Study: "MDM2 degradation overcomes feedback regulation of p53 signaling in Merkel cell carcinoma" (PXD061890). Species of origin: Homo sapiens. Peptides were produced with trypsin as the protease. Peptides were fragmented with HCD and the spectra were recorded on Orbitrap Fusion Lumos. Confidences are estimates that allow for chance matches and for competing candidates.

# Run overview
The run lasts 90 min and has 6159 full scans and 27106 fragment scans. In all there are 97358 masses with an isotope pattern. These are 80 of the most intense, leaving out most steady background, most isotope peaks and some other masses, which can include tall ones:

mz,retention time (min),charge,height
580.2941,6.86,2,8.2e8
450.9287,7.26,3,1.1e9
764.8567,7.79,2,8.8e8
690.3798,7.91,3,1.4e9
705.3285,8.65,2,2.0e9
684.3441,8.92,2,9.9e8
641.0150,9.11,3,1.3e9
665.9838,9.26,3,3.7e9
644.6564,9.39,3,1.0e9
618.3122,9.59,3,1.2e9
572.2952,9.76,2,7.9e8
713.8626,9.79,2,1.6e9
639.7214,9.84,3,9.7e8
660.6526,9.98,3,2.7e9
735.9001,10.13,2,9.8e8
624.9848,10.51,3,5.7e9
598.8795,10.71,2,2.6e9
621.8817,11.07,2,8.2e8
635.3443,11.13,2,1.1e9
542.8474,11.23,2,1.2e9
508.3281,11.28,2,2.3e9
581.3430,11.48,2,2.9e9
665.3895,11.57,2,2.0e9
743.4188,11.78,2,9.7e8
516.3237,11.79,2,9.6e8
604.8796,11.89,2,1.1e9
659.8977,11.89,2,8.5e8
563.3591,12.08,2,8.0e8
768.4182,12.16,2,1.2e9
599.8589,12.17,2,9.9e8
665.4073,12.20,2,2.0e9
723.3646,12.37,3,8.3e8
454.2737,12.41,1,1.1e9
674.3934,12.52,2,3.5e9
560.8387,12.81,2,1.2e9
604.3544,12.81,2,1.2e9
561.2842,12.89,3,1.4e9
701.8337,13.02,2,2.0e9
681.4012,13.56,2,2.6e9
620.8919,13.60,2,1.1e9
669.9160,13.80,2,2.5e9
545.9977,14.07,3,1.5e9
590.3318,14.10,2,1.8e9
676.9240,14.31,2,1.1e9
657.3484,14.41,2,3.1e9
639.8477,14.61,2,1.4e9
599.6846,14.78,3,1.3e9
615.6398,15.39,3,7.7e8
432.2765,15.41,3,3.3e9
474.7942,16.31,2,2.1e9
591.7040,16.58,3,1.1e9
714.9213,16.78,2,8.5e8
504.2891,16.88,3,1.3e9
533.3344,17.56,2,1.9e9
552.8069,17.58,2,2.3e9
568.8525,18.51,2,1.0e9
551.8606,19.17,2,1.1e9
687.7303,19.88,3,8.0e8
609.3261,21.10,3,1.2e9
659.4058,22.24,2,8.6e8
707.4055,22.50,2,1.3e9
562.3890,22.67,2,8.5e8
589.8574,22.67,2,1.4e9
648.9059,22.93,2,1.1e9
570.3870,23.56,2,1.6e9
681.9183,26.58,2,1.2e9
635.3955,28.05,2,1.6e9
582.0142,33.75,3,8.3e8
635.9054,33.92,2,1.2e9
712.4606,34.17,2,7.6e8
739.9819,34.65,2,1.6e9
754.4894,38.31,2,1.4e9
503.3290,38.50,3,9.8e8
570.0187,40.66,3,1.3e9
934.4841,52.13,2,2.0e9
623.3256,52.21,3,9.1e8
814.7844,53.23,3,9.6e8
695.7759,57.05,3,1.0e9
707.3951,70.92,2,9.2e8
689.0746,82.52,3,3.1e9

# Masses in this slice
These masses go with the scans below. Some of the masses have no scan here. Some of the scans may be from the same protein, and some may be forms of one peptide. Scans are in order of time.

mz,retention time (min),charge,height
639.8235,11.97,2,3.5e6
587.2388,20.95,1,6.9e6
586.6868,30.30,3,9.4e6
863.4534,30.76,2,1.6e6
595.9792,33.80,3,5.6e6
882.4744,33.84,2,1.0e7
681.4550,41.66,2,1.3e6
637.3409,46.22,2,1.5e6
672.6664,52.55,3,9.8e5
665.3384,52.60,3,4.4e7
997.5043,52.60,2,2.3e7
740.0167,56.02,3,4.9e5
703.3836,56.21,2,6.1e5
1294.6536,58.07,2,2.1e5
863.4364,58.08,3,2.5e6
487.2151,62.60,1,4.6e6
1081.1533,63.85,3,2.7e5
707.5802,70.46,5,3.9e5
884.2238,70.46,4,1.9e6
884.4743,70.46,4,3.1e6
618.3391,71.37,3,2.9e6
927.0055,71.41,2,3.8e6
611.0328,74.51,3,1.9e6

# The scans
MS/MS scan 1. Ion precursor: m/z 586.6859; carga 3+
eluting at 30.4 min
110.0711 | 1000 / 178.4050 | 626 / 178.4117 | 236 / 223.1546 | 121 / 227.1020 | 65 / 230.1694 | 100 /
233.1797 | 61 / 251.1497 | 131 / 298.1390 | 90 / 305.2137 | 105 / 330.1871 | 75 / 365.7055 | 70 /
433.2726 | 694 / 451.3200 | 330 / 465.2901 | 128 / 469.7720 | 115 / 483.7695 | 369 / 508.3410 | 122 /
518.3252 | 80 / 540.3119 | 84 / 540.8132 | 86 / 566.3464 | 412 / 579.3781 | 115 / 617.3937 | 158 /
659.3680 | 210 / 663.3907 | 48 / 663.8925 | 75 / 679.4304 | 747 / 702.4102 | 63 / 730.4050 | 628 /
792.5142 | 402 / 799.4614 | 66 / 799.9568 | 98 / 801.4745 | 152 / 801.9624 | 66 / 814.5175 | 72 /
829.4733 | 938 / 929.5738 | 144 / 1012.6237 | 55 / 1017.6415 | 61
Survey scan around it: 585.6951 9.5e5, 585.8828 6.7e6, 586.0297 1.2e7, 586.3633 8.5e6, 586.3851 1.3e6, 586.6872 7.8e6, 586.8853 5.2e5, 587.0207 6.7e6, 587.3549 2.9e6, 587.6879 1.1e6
Ranked matches: {"(tmtpro)-QPEAVHLLDK(tmtpro)": 0.99}
Source protein: Nuclear pore complex protein Nup205 (NUP205, Q92621)
Peak assignments: y1 (451.3200), y2 (566.3464), y3 (679.4304), y4 (792.5142), y5 (929.5738), y5 2+ (465.2901), y9 2+ (663.3907), b1 (433.2726), b3 (659.3680), b4 (730.4050), b5 (829.4733), b6 2+ (483.7695), b7 2+ (540.3119), a4 (702.4102), a5 (801.4745), int HL-CO (223.1546), int PE (227.1020), int HL (251.1497), int PEA (298.1390), Imm-H (110.0711), cleaved tag (305.2137), b7 2+ isotope (540.8132), y9 2+ isotope (663.8925)

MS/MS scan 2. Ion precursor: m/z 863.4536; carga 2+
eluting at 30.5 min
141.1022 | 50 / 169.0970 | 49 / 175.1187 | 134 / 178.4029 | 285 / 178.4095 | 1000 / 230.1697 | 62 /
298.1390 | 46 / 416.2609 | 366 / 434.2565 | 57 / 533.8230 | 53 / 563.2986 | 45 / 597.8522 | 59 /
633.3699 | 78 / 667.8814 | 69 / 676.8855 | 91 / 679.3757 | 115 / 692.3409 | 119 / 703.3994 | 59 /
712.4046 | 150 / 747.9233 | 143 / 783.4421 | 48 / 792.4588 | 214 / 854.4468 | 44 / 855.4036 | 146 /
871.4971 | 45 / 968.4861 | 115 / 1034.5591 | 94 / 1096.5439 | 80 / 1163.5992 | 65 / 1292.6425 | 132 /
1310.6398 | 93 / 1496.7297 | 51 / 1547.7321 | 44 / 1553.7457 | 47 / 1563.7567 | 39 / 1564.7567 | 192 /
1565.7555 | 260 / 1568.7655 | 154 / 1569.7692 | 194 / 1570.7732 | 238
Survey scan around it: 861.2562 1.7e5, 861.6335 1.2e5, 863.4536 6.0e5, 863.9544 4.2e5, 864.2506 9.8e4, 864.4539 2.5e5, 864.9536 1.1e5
Ranked matches: {"(tmtpro)-EEEYLQVDLQR": 0.99}
Source protein: Epithelial discoidin domain-containing receptor 1 (DDR1, Q08345)
Peak assignments: y1 (175.1187), y3 (416.2609), y7 (871.4971), y8 (1034.5591), y9 (1163.5992), y10 (1292.6425), b1 (434.2565), b2 (563.2986), b3 (692.3409), b4 (855.4036), b5 (968.4861), b6 (1096.5439), b8 (1310.6398), precursor-H2O 2+ (854.4468)

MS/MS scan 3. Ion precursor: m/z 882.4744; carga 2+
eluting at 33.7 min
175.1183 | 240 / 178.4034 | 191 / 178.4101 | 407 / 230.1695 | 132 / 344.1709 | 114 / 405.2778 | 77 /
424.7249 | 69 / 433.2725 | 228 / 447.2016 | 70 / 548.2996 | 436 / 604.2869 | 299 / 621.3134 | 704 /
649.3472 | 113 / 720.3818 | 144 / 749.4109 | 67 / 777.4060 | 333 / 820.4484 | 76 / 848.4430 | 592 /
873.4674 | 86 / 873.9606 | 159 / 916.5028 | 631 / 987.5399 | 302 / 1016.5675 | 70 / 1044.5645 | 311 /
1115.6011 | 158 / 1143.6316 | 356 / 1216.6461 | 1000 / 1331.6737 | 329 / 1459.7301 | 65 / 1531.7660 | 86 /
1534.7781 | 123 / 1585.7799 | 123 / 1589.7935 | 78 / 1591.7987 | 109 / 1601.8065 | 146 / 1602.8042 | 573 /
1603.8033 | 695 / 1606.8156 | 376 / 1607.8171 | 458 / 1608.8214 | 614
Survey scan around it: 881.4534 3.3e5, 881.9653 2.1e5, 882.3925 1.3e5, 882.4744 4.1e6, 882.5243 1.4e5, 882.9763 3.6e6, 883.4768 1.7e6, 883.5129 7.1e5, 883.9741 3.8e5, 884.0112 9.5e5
Ranked matches: {"(tmtpro)-QDTQAPVVPYWR": 0.99}
Source protein: Nuclear pore complex protein Nup205 (NUP205, Q92621)
Peak assignments: y1 (175.1183), y4 (621.3134), y5 (720.3818), y7 (916.5028), y8 (987.5399), y9 (1115.6011), y10 (1216.6461), y11 (1331.6737), b1 (433.2725), b2 (548.2996), b3 (649.3472), b4 (777.4060), b5 (848.4430), b7 (1044.5645), b8 (1143.6316), y2-NH3 (344.1709), y4-NH3 (604.2869), a1 (405.2778), a4 (749.4109), a5 (820.4484), a7 (1016.5675), precursor-H2O 2+ (873.4674), precursor-NH3 2+ (873.9606), int PYW (447.2016)

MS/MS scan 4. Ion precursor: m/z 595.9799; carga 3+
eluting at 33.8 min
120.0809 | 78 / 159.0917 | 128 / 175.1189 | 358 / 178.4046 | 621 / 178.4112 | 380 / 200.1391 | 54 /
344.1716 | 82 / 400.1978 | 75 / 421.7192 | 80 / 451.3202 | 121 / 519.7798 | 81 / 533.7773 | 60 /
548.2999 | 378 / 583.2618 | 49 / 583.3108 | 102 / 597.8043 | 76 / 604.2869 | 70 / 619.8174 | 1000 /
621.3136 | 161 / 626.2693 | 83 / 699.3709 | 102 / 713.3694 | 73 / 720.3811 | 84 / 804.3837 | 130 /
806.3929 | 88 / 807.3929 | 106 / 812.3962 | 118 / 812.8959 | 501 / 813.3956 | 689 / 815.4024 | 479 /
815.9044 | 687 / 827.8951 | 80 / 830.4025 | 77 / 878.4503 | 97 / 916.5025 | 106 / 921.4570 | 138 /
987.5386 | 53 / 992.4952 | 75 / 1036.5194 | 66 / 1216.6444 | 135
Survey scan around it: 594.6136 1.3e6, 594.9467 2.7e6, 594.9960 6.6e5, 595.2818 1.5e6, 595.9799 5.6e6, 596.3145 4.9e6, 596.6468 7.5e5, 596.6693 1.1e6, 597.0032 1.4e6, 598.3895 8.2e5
Ranked matches: {"(tmtpro)-QDTQAPVVPYWR + a sodium ion in place of a proton (+21.982 Da) (site open)": 0.40}
Source protein: Nuclear pore complex protein Nup205 (NUP205, Q92621), if the peptide is right
Peak assignments: y1 (175.1189), y4 (621.3136), y5 (720.3811), y7 (916.5025), y8 (987.5386), y10 (1216.6444), y2-NH3 (344.1716), y4-NH3 (604.2869), Imm-W (159.0917)

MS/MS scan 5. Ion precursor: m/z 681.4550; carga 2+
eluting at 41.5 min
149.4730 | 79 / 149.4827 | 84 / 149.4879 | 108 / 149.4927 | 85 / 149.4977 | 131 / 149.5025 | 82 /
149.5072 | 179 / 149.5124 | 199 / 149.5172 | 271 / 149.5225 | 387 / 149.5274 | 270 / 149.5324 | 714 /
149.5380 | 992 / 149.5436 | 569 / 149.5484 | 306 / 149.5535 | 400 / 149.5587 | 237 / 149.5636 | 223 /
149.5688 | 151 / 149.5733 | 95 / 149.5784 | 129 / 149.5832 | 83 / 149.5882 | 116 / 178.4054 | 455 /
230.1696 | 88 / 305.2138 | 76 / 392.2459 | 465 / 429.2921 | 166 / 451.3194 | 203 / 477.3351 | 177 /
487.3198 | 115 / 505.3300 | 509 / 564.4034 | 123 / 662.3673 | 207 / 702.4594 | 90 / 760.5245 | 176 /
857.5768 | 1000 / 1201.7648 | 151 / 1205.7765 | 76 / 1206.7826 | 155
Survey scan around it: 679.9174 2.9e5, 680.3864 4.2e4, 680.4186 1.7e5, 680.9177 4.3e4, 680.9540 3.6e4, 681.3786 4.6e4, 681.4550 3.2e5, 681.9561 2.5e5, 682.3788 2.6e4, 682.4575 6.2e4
Ranked matches: {"(tmtpro)-SIPPVLK(tmtpro)": 0.80, "(tmtpro)-SLPPVIK(tmtpro)": 0.15}
The I/L forms fit the peaks equally well.
Source protein: Nuclear pore complex protein Nup205 (NUP205, Q92621) (or a close relative)
Peak assignments, assuming the first: y1 (451.3194), y2 (564.4034), y4 (760.5245), y5 (857.5768), y5 2+ (429.2921), b1 (392.2459), b2 (505.3300), b2-H2O (487.3198), a2 (477.3351), cleaved tag (305.2138)

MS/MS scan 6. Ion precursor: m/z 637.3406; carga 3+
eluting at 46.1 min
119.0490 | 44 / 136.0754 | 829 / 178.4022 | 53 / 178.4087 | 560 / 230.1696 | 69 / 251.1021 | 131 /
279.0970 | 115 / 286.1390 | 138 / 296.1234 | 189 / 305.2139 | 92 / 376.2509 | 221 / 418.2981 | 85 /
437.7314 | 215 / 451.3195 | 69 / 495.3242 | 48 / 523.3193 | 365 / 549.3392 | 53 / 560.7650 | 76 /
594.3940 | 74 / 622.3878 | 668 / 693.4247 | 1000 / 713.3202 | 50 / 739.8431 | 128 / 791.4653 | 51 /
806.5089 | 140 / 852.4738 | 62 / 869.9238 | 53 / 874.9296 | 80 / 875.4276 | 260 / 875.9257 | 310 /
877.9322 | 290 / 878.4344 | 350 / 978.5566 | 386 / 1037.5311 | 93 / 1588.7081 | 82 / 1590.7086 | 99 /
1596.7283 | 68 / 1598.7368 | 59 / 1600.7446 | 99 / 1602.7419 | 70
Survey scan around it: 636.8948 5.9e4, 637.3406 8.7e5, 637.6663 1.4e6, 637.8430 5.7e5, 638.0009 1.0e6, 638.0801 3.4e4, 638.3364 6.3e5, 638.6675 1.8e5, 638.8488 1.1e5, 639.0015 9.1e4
Ranked matches: not identified

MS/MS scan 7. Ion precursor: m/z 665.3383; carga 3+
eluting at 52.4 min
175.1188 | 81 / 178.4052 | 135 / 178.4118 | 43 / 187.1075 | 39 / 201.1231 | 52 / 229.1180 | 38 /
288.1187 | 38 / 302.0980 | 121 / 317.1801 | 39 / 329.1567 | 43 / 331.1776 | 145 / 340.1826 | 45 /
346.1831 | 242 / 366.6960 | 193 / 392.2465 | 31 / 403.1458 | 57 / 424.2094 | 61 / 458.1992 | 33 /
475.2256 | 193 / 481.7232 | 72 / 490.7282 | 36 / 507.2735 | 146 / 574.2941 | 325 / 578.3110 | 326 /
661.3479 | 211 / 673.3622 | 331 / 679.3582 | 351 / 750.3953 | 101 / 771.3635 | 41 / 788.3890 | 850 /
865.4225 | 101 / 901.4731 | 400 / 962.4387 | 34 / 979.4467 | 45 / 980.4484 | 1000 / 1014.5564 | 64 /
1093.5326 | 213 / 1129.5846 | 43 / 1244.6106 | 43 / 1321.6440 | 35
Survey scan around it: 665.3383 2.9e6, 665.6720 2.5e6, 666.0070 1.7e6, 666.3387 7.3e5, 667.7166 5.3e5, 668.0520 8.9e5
Ranked matches: {"(tmtpro)-SDATADDLIDVVEGNR": 0.99}
Source protein: Developmentally-regulated GTP-binding protein 1 (DRG1, Q9Y295)
Peak assignments: y1 (175.1188), y3 (346.1831), y4 (475.2256), y5 (574.2941), y6 (673.3622), y7 (788.3890), y8 (901.4731), y9 (1014.5564), y10 (1129.5846), y11 (1244.6106), b1 (392.2465), b2 (507.2735), b3 (578.3110), b4 (679.3582), b5 (750.3953), b6 (865.4225), b7 (980.4484), b8 (1093.5326), b10 (1321.6440), y3-NH3 (329.1567), y4-NH3 (458.1992), y7-NH3 (771.3635), b4-H2O (661.3479), b7-H2O (962.4387), int DL-CO (201.1231), int DL (229.1180), int DAT (288.1187), int ADD (302.0980), int TADD (403.1458)

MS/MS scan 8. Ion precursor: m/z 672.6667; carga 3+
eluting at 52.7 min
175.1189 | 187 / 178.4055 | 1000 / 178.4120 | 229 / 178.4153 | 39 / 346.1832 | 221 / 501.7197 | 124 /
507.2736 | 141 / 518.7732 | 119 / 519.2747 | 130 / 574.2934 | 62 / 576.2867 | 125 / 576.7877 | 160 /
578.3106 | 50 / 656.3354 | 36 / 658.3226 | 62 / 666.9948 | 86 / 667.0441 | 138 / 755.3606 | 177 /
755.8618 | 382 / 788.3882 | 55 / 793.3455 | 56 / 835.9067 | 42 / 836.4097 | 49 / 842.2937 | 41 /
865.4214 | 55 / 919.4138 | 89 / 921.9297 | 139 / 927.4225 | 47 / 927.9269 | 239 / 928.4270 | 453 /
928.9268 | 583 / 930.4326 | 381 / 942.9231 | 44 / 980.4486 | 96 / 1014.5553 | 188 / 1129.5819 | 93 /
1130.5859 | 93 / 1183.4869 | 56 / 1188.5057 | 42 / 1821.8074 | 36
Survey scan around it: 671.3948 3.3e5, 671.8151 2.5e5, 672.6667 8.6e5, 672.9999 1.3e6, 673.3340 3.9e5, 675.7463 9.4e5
Relative to scan 7, this peptide measures about 21.99 Da heavier. The peaks in common include that scan's b2, b3, b6, y1, y3, y5, y7 and y9.
Ranked matches: {"(tmtpro)-SDATADDLIDVVEGNR with a sodium ion in place of a proton (+21.982 Da); the site is not settled": 0.90}
Source protein: Developmentally-regulated GTP-binding protein 1 (DRG1, Q9Y295)
Peak assignments: y1 (175.1189), y3 (346.1832), y5 (574.2934), y7 (788.3882), y9 (1014.5553), y10 2+ (576.2867), y14 2+ (755.3606), b2 (507.2736), b3 (578.3106), b6 (865.4214), y6-NH3 (656.3354), precursor-NH3 3+ (666.9948), y10 2+ isotope (576.7877)

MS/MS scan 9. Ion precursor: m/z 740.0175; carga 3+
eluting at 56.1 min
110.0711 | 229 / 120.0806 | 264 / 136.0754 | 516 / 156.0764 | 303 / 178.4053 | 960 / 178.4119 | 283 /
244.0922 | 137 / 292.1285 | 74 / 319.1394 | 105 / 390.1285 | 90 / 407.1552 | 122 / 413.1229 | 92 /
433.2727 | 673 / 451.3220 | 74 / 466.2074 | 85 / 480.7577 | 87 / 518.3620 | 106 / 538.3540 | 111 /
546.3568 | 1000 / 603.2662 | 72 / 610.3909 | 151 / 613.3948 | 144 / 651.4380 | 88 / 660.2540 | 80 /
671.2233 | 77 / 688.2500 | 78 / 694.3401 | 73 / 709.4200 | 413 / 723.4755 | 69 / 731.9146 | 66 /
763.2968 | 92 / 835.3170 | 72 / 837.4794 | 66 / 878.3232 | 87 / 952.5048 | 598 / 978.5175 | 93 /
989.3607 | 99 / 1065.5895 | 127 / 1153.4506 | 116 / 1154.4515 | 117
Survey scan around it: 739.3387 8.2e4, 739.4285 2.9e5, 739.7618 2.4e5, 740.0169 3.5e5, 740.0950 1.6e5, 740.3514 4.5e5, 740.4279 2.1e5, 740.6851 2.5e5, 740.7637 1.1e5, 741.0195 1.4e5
Ranked matches: {"(tmtpro)-QIYQDLFQDC(cam)HFYH": 0.99}
Source protein: Outer kinetochore KNL1 complex subunit KNL1 (KNL1, Q8NG31)
Peak assignments: y1 (156.0764), y2 (319.1394), y3 (466.2074), y4 (603.2662), y5 (763.2968), y6 (878.3232), y8 (1153.4506), b1 (433.2727), b2 (546.3568), b3 (709.4200), b4 (837.4794), b5 (952.5048), b6 (1065.5895), y7-NH3 (989.3607), a2 (518.3620), int QD (244.0922), int YQ (292.1285), int YQD (407.1552), int DC(cam)H (413.1229), Imm-H (110.0711), Imm-F (120.0806), Imm-Y (136.0754), y8 isotope (1154.4515)

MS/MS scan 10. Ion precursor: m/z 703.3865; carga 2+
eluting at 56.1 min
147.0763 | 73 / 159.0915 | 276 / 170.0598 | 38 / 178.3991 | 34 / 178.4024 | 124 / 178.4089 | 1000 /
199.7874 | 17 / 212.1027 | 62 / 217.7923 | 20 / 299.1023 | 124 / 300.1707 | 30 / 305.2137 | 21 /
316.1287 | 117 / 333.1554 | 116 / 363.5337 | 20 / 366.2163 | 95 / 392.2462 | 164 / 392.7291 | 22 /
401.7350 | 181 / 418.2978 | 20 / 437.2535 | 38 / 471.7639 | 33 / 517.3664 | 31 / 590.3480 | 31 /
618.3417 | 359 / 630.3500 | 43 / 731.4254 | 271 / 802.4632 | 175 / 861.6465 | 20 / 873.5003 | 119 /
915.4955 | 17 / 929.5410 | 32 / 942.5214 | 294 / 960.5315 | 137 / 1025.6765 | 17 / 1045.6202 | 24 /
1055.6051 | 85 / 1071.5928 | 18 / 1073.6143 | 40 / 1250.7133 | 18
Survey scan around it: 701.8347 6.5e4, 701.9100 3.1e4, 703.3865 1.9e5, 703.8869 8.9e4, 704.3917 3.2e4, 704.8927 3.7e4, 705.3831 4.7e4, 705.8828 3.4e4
Ranked matches: {"(tmtpro)-SPEIAASLWQ": 0.99}
Source protein: Nuclear pore complex protein Nup205 (NUP205, Q92621)
Peak assignments: y1 (147.0763), y2 (333.1554), b1 (392.2462), b3 (618.3417), b4 (731.4254), b5 (802.4632), b6 (873.5003), b7 (960.5315), b8 (1073.6143), y2-NH3 (316.1287), b7-H2O (942.5214), b8-H2O (1055.6051), a3 (590.3480), a8 (1045.6202), int LW (300.1707), Imm-W (159.0915), cleaved tag (305.2137)

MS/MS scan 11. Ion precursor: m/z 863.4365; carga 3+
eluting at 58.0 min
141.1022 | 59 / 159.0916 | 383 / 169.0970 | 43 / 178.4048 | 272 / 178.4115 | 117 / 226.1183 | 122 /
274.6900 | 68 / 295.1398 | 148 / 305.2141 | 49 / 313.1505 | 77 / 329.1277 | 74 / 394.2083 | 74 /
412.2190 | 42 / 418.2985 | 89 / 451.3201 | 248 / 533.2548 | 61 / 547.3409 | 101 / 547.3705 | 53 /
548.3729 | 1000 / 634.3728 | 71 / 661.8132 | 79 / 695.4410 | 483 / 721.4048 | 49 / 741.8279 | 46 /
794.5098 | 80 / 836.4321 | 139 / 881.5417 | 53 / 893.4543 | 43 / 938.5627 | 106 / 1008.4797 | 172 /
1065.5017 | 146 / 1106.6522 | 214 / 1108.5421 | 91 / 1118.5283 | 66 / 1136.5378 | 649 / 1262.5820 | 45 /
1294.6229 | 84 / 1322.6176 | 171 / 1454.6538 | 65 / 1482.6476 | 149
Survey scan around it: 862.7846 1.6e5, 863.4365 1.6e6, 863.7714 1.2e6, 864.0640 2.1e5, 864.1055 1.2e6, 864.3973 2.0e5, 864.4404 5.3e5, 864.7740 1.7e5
Ranked matches: {"(tmtpro)-LESSDGDGAWC(cam)PAGSVFPK(tmtpro)": 0.99}
Source protein: Epithelial discoidin domain-containing receptor 1 (DDR1, Q08345)
Peak assignments: y1 (451.3201), y2 (548.3729), y2 2+ (274.6900), y3 (695.4410), y4 (794.5098), y5 (881.5417), y6 (938.5627), y8 (1106.6522), b1 (418.2985), b2 (547.3409), b3 (634.3728), b4 (721.4048), b5 (836.4321), b6 (893.4543), b7 (1008.4797), b8 (1065.5017), b9 (1136.5378), b10 (1322.6176), b11 (1482.6476), b9-H2O (1118.5283), a9 (1108.5421), a10 (1294.6229), a11 (1454.6538), int PA-CO (141.1022), int PA (169.0970), int PAG (226.1183), int PAGS (313.1505), int C(cam)PA (329.1277), int PAGSV (412.2190), Imm-W (159.0916), cleaved tag (305.2141)

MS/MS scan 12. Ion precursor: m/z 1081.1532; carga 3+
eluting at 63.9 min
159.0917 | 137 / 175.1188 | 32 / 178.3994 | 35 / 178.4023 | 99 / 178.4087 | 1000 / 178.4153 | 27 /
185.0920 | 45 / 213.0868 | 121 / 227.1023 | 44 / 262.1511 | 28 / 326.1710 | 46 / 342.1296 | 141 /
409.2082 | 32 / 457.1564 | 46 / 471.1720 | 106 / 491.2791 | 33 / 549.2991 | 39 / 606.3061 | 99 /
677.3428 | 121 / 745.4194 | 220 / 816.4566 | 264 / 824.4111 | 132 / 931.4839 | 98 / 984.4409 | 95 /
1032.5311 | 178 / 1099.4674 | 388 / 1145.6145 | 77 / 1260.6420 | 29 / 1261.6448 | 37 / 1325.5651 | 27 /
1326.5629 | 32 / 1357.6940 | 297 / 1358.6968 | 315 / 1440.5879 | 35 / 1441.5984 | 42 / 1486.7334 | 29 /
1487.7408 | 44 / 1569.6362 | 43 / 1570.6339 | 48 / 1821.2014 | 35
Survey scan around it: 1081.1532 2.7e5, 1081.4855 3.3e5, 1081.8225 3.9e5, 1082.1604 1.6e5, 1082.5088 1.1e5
Ranked matches: {"(tmtpro)-GEDAFC(cam)DPEDEWEPDITDAPVSSLSR": 0.99}
Source protein: Kinesin-like protein KIF14 (KIF14, Q15058)
Peak assignments: y1 (175.1188), y2 (262.1511), y5 (549.2991), y7 (745.4194), y8 (816.4566), y9 (931.4839), y10 (1032.5311), y11 (1145.6145), y12 (1260.6420), y13 (1357.6940), y14 (1486.7334), b2 (491.2791), b3 (606.3061), b4 (677.3428), b5 (824.4111), b6 (984.4409), b7 (1099.4674), b9 (1325.5651), b10 (1440.5879), b11 (1569.6362), int DP-CO (185.0920), int DP (213.0868), int PE (227.1023), int PDI (326.1710), int DPE (342.1296), int DPED (457.1564), int PEDE (471.1720), Imm-W (159.0917), y12 isotope (1261.6448), b9 isotope (1326.5629), y13 isotope (1358.6968), b10 isotope (1441.5984), y14 isotope (1487.7408), b11 isotope (1570.6339)

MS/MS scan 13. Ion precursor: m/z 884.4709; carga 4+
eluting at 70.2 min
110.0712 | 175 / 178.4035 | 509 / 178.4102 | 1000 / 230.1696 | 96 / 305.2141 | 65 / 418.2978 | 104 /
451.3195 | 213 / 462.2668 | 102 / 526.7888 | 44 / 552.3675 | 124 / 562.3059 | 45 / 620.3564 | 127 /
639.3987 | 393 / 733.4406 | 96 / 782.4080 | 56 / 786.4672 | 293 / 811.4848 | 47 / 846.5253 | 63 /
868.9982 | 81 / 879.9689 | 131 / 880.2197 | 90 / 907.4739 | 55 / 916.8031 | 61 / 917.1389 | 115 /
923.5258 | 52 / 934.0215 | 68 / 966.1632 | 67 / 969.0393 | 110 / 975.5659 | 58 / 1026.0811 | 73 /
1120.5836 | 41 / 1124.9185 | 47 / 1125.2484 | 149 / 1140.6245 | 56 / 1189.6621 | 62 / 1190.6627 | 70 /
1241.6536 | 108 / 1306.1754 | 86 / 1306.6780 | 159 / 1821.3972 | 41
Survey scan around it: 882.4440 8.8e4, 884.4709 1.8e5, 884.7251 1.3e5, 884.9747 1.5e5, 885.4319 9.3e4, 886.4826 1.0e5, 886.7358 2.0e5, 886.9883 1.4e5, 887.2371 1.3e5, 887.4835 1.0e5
Ranked matches: {"(tmtpro)-LSDLLEVDK(tmtpro)DEALTESDEHFSTK(tmtpro) isolated at M+1": 0.99}
Source protein: Trafficking protein particle complex subunit 10 (TRAPPC10, P48553)
Peak assignments: y1 (451.3195), y2 (552.3675), y3 (639.3987), y4 (786.4672), y5 (923.5258), y5 2+ (462.2668), y6 2+ (526.7888), y15 3+ (782.4080), b1 (418.2978), b3 (620.3564), b4 (733.4406), b5 (846.5253), b6 (975.5659), b8 (1189.6621), b9 2+ (811.4848), b10 2+ (868.9982), b12 2+ (969.0393), b15 2+ (1140.6245), b17 2+ (1241.6536), b18 2+ (1306.1754), b19 3+ (916.8031), precursor-NH3 4+ (879.9689), Imm-H (110.0712), cleaved tag (305.2141), precursor-NH3 4+ isotope (880.2197), b19 3+ isotope (917.1389), b8 isotope (1190.6627), b18 2+ isotope (1306.6780)

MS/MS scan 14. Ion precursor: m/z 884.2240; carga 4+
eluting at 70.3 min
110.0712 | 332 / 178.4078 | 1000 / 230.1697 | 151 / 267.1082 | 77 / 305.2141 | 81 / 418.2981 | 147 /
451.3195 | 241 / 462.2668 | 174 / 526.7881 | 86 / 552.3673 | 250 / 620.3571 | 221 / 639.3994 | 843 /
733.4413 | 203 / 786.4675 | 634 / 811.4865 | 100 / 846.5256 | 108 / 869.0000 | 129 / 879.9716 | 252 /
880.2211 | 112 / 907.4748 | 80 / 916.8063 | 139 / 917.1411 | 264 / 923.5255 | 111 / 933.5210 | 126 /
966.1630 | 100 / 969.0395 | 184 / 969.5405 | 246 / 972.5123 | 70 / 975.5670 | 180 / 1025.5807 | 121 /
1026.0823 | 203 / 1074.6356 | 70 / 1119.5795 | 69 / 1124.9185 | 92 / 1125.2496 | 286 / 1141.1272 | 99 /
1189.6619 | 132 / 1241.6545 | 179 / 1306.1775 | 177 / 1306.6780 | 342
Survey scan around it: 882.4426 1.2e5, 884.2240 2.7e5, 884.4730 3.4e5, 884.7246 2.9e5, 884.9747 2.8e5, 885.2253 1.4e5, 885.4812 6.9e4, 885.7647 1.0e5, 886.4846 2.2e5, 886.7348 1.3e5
Ranked matches: {"(tmtpro)-LSDLLEVDK(tmtpro)DEALTESDEHFSTK(tmtpro)": 0.99}
Source protein: Trafficking protein particle complex subunit 10 (TRAPPC10, P48553)
Peak assignments: y1 (451.3195), y2 (552.3673), y3 (639.3994), y4 (786.4675), y5 (923.5255), y5 2+ (462.2668), y6 2+ (526.7881), b1 (418.2981), b3 (620.3571), b4 (733.4413), b5 (846.5256), b6 (975.5670), b7 (1074.6356), b8 (1189.6619), b9 2+ (811.4865), b10 2+ (869.0000), b11 2+ (933.5210), b12 2+ (969.0395), b13 2+ (1025.5807), b17 2+ (1241.6545), b18 2+ (1306.1775), b19 3+ (916.8063), precursor-NH3 4+ (879.9716), int EH (267.1082), Imm-H (110.0712), cleaved tag (305.2141), precursor-NH3 4+ isotope (880.2211), b19 3+ isotope (917.1411), b12 2+ isotope (969.5405), b13 2+ isotope (1026.0823), b18 2+ isotope (1306.6780)

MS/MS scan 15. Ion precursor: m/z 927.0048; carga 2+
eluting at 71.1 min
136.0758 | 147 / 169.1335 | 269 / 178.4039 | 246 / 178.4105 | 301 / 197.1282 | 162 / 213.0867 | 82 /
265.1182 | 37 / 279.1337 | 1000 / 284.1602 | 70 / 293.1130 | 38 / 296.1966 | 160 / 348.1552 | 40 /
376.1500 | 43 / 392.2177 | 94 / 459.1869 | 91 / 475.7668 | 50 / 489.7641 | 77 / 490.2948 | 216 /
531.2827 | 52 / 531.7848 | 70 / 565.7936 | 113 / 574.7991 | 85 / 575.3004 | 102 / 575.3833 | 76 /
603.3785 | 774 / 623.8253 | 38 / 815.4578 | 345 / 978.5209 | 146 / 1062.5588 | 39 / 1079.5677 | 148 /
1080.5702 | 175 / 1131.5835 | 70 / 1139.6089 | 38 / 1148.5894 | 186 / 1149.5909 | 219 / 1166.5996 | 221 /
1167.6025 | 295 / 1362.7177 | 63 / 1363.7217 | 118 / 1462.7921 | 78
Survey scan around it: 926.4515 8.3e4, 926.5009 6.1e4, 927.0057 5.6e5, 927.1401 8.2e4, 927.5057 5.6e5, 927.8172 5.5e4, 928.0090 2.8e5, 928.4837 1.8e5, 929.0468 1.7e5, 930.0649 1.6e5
Ranked matches: {"(tmtpro)-GQLPDYTSPVVLPY": 0.99}
Source protein: Developmentally-regulated GTP-binding protein 1 (DRG1, Q9Y295)
Peak assignments: y2 (279.1337), y3 (392.2177), y12 (1363.7217), b2 (490.2948), b3 (603.3785), b5 (815.4578), b6 (978.5209), b7 (1079.5677), b8 (1166.5996), b10 (1362.7177), b8-H2O (1148.5894), a3 (575.3833), int PV-CO (169.1335), int PV (197.1282), int PD (213.0867), int YT (265.1182), int SPV (284.1602), int PVV (296.1966), int PDY (376.1500), Imm-Y (136.0758), b7 isotope (1080.5702), b8-H2O isotope (1149.5909), b8 isotope (1167.6025)

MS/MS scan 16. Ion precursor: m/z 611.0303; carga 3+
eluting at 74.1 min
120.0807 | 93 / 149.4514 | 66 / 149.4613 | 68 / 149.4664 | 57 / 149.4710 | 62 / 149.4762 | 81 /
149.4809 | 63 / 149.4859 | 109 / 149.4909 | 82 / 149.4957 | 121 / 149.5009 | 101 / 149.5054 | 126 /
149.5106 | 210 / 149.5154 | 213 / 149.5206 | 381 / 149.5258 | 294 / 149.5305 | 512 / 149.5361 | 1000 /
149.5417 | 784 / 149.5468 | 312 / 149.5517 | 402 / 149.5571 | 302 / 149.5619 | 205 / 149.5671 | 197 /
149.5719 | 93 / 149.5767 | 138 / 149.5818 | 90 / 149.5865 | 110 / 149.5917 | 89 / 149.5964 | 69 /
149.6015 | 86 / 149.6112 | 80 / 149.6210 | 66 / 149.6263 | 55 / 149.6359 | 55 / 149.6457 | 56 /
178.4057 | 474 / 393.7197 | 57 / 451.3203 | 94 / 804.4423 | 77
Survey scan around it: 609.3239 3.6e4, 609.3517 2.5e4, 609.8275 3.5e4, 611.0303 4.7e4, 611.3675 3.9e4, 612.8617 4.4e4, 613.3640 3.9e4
Ranked matches: {"(tmtpro)-IDTTSFLANLK(tmtpro)": 0.60}
Source protein: Outer kinetochore KNL1 complex subunit KNL1 (KNL1, Q8NG31), if the peptide is right
Peak assignments: y1 (451.3203), b5-H2O (804.4423), Imm-F (120.0807)

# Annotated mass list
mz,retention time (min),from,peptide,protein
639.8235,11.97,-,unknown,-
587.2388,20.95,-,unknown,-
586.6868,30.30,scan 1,(tmtpro)-QPEAVHLLDK(tmtpro),NUP205
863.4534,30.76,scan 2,(tmtpro)-EEEYLQVDLQR,DDR1
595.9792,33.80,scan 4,"(tmtpro)-QDTQAPVVPYWR and a sodium ion in place of a proton (+21.982 Da), position not fixed by the fragments (only a guess)","NUP205, if the peptide is right"
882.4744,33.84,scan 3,(tmtpro)-QDTQAPVVPYWR,NUP205
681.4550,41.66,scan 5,(tmtpro)-SIPPVLK(tmtpro) (I or L uncertain),NUP205 (or a close relative)
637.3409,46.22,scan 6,unknown,-
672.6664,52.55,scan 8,(tmtpro)-SDATADDLIDVVEGNR + a sodium ion in place of a proton (+21.982 Da) (site open),DRG1
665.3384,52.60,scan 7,(tmtpro)-SDATADDLIDVVEGNR,DRG1
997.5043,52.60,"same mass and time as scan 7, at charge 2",(tmtpro)-SDATADDLIDVVEGNR,DRG1
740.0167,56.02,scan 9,(tmtpro)-QIYQDLFQDC(cam)HFYH,KNL1
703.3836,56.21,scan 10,(tmtpro)-SPEIAASLWQ,NUP205
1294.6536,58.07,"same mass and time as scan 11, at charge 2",(tmtpro)-LESSDGDGAWC(cam)PAGSVFPK(tmtpro),DDR1
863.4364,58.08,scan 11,(tmtpro)-LESSDGDGAWC(cam)PAGSVFPK(tmtpro),DDR1
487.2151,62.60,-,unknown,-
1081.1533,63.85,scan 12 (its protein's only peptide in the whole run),(tmtpro)-GEDAFC(cam)DPEDEWEPDITDAPVSSLSR,KIF14 (rests on one peptide)
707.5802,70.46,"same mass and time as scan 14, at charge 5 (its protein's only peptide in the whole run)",(tmtpro)-LSDLLEVDK(tmtpro)DEALTESDEHFSTK(tmtpro),TRAPPC10 (rests on one peptide)
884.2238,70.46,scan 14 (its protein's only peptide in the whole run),(tmtpro)-LSDLLEVDK(tmtpro)DEALTESDEHFSTK(tmtpro),TRAPPC10 (rests on one peptide)
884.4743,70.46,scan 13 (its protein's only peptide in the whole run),(tmtpro)-LSDLLEVDK(tmtpro)DEALTESDEHFSTK(tmtpro) isolated at M+1,TRAPPC10 (rests on one peptide)
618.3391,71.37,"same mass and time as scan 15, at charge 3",(tmtpro)-GQLPDYTSPVVLPY,DRG1
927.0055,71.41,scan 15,(tmtpro)-GQLPDYTSPVVLPY,DRG1
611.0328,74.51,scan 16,(tmtpro)-IDTTSFLANLK(tmtpro) (uncertain),"KNL1, if the peptide is right"

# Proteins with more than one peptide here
- Scans 1, 3, 5 and 10: 4 peptides of Nuclear pore complex protein Nup205 (NUP205, Q92621). These scans cover residues 32-41, 637-643, 656-665 and 1797-1808 of its 2012 residues. 1 of the peptides could also come from a close relative. Scan 4 may belong here too.
- Scans 2 and 11: 2 peptides of Epithelial discoidin domain-containing receptor 1 (DDR1, Q08345). These scans cover residues 64-93 of its 913 residues.
- Scans 7, 8 and 15: 2 peptides of Developmentally-regulated GTP-binding protein 1 (DRG1, Q9Y295). These scans cover residues 223-238 and 300-313 of its 367 residues.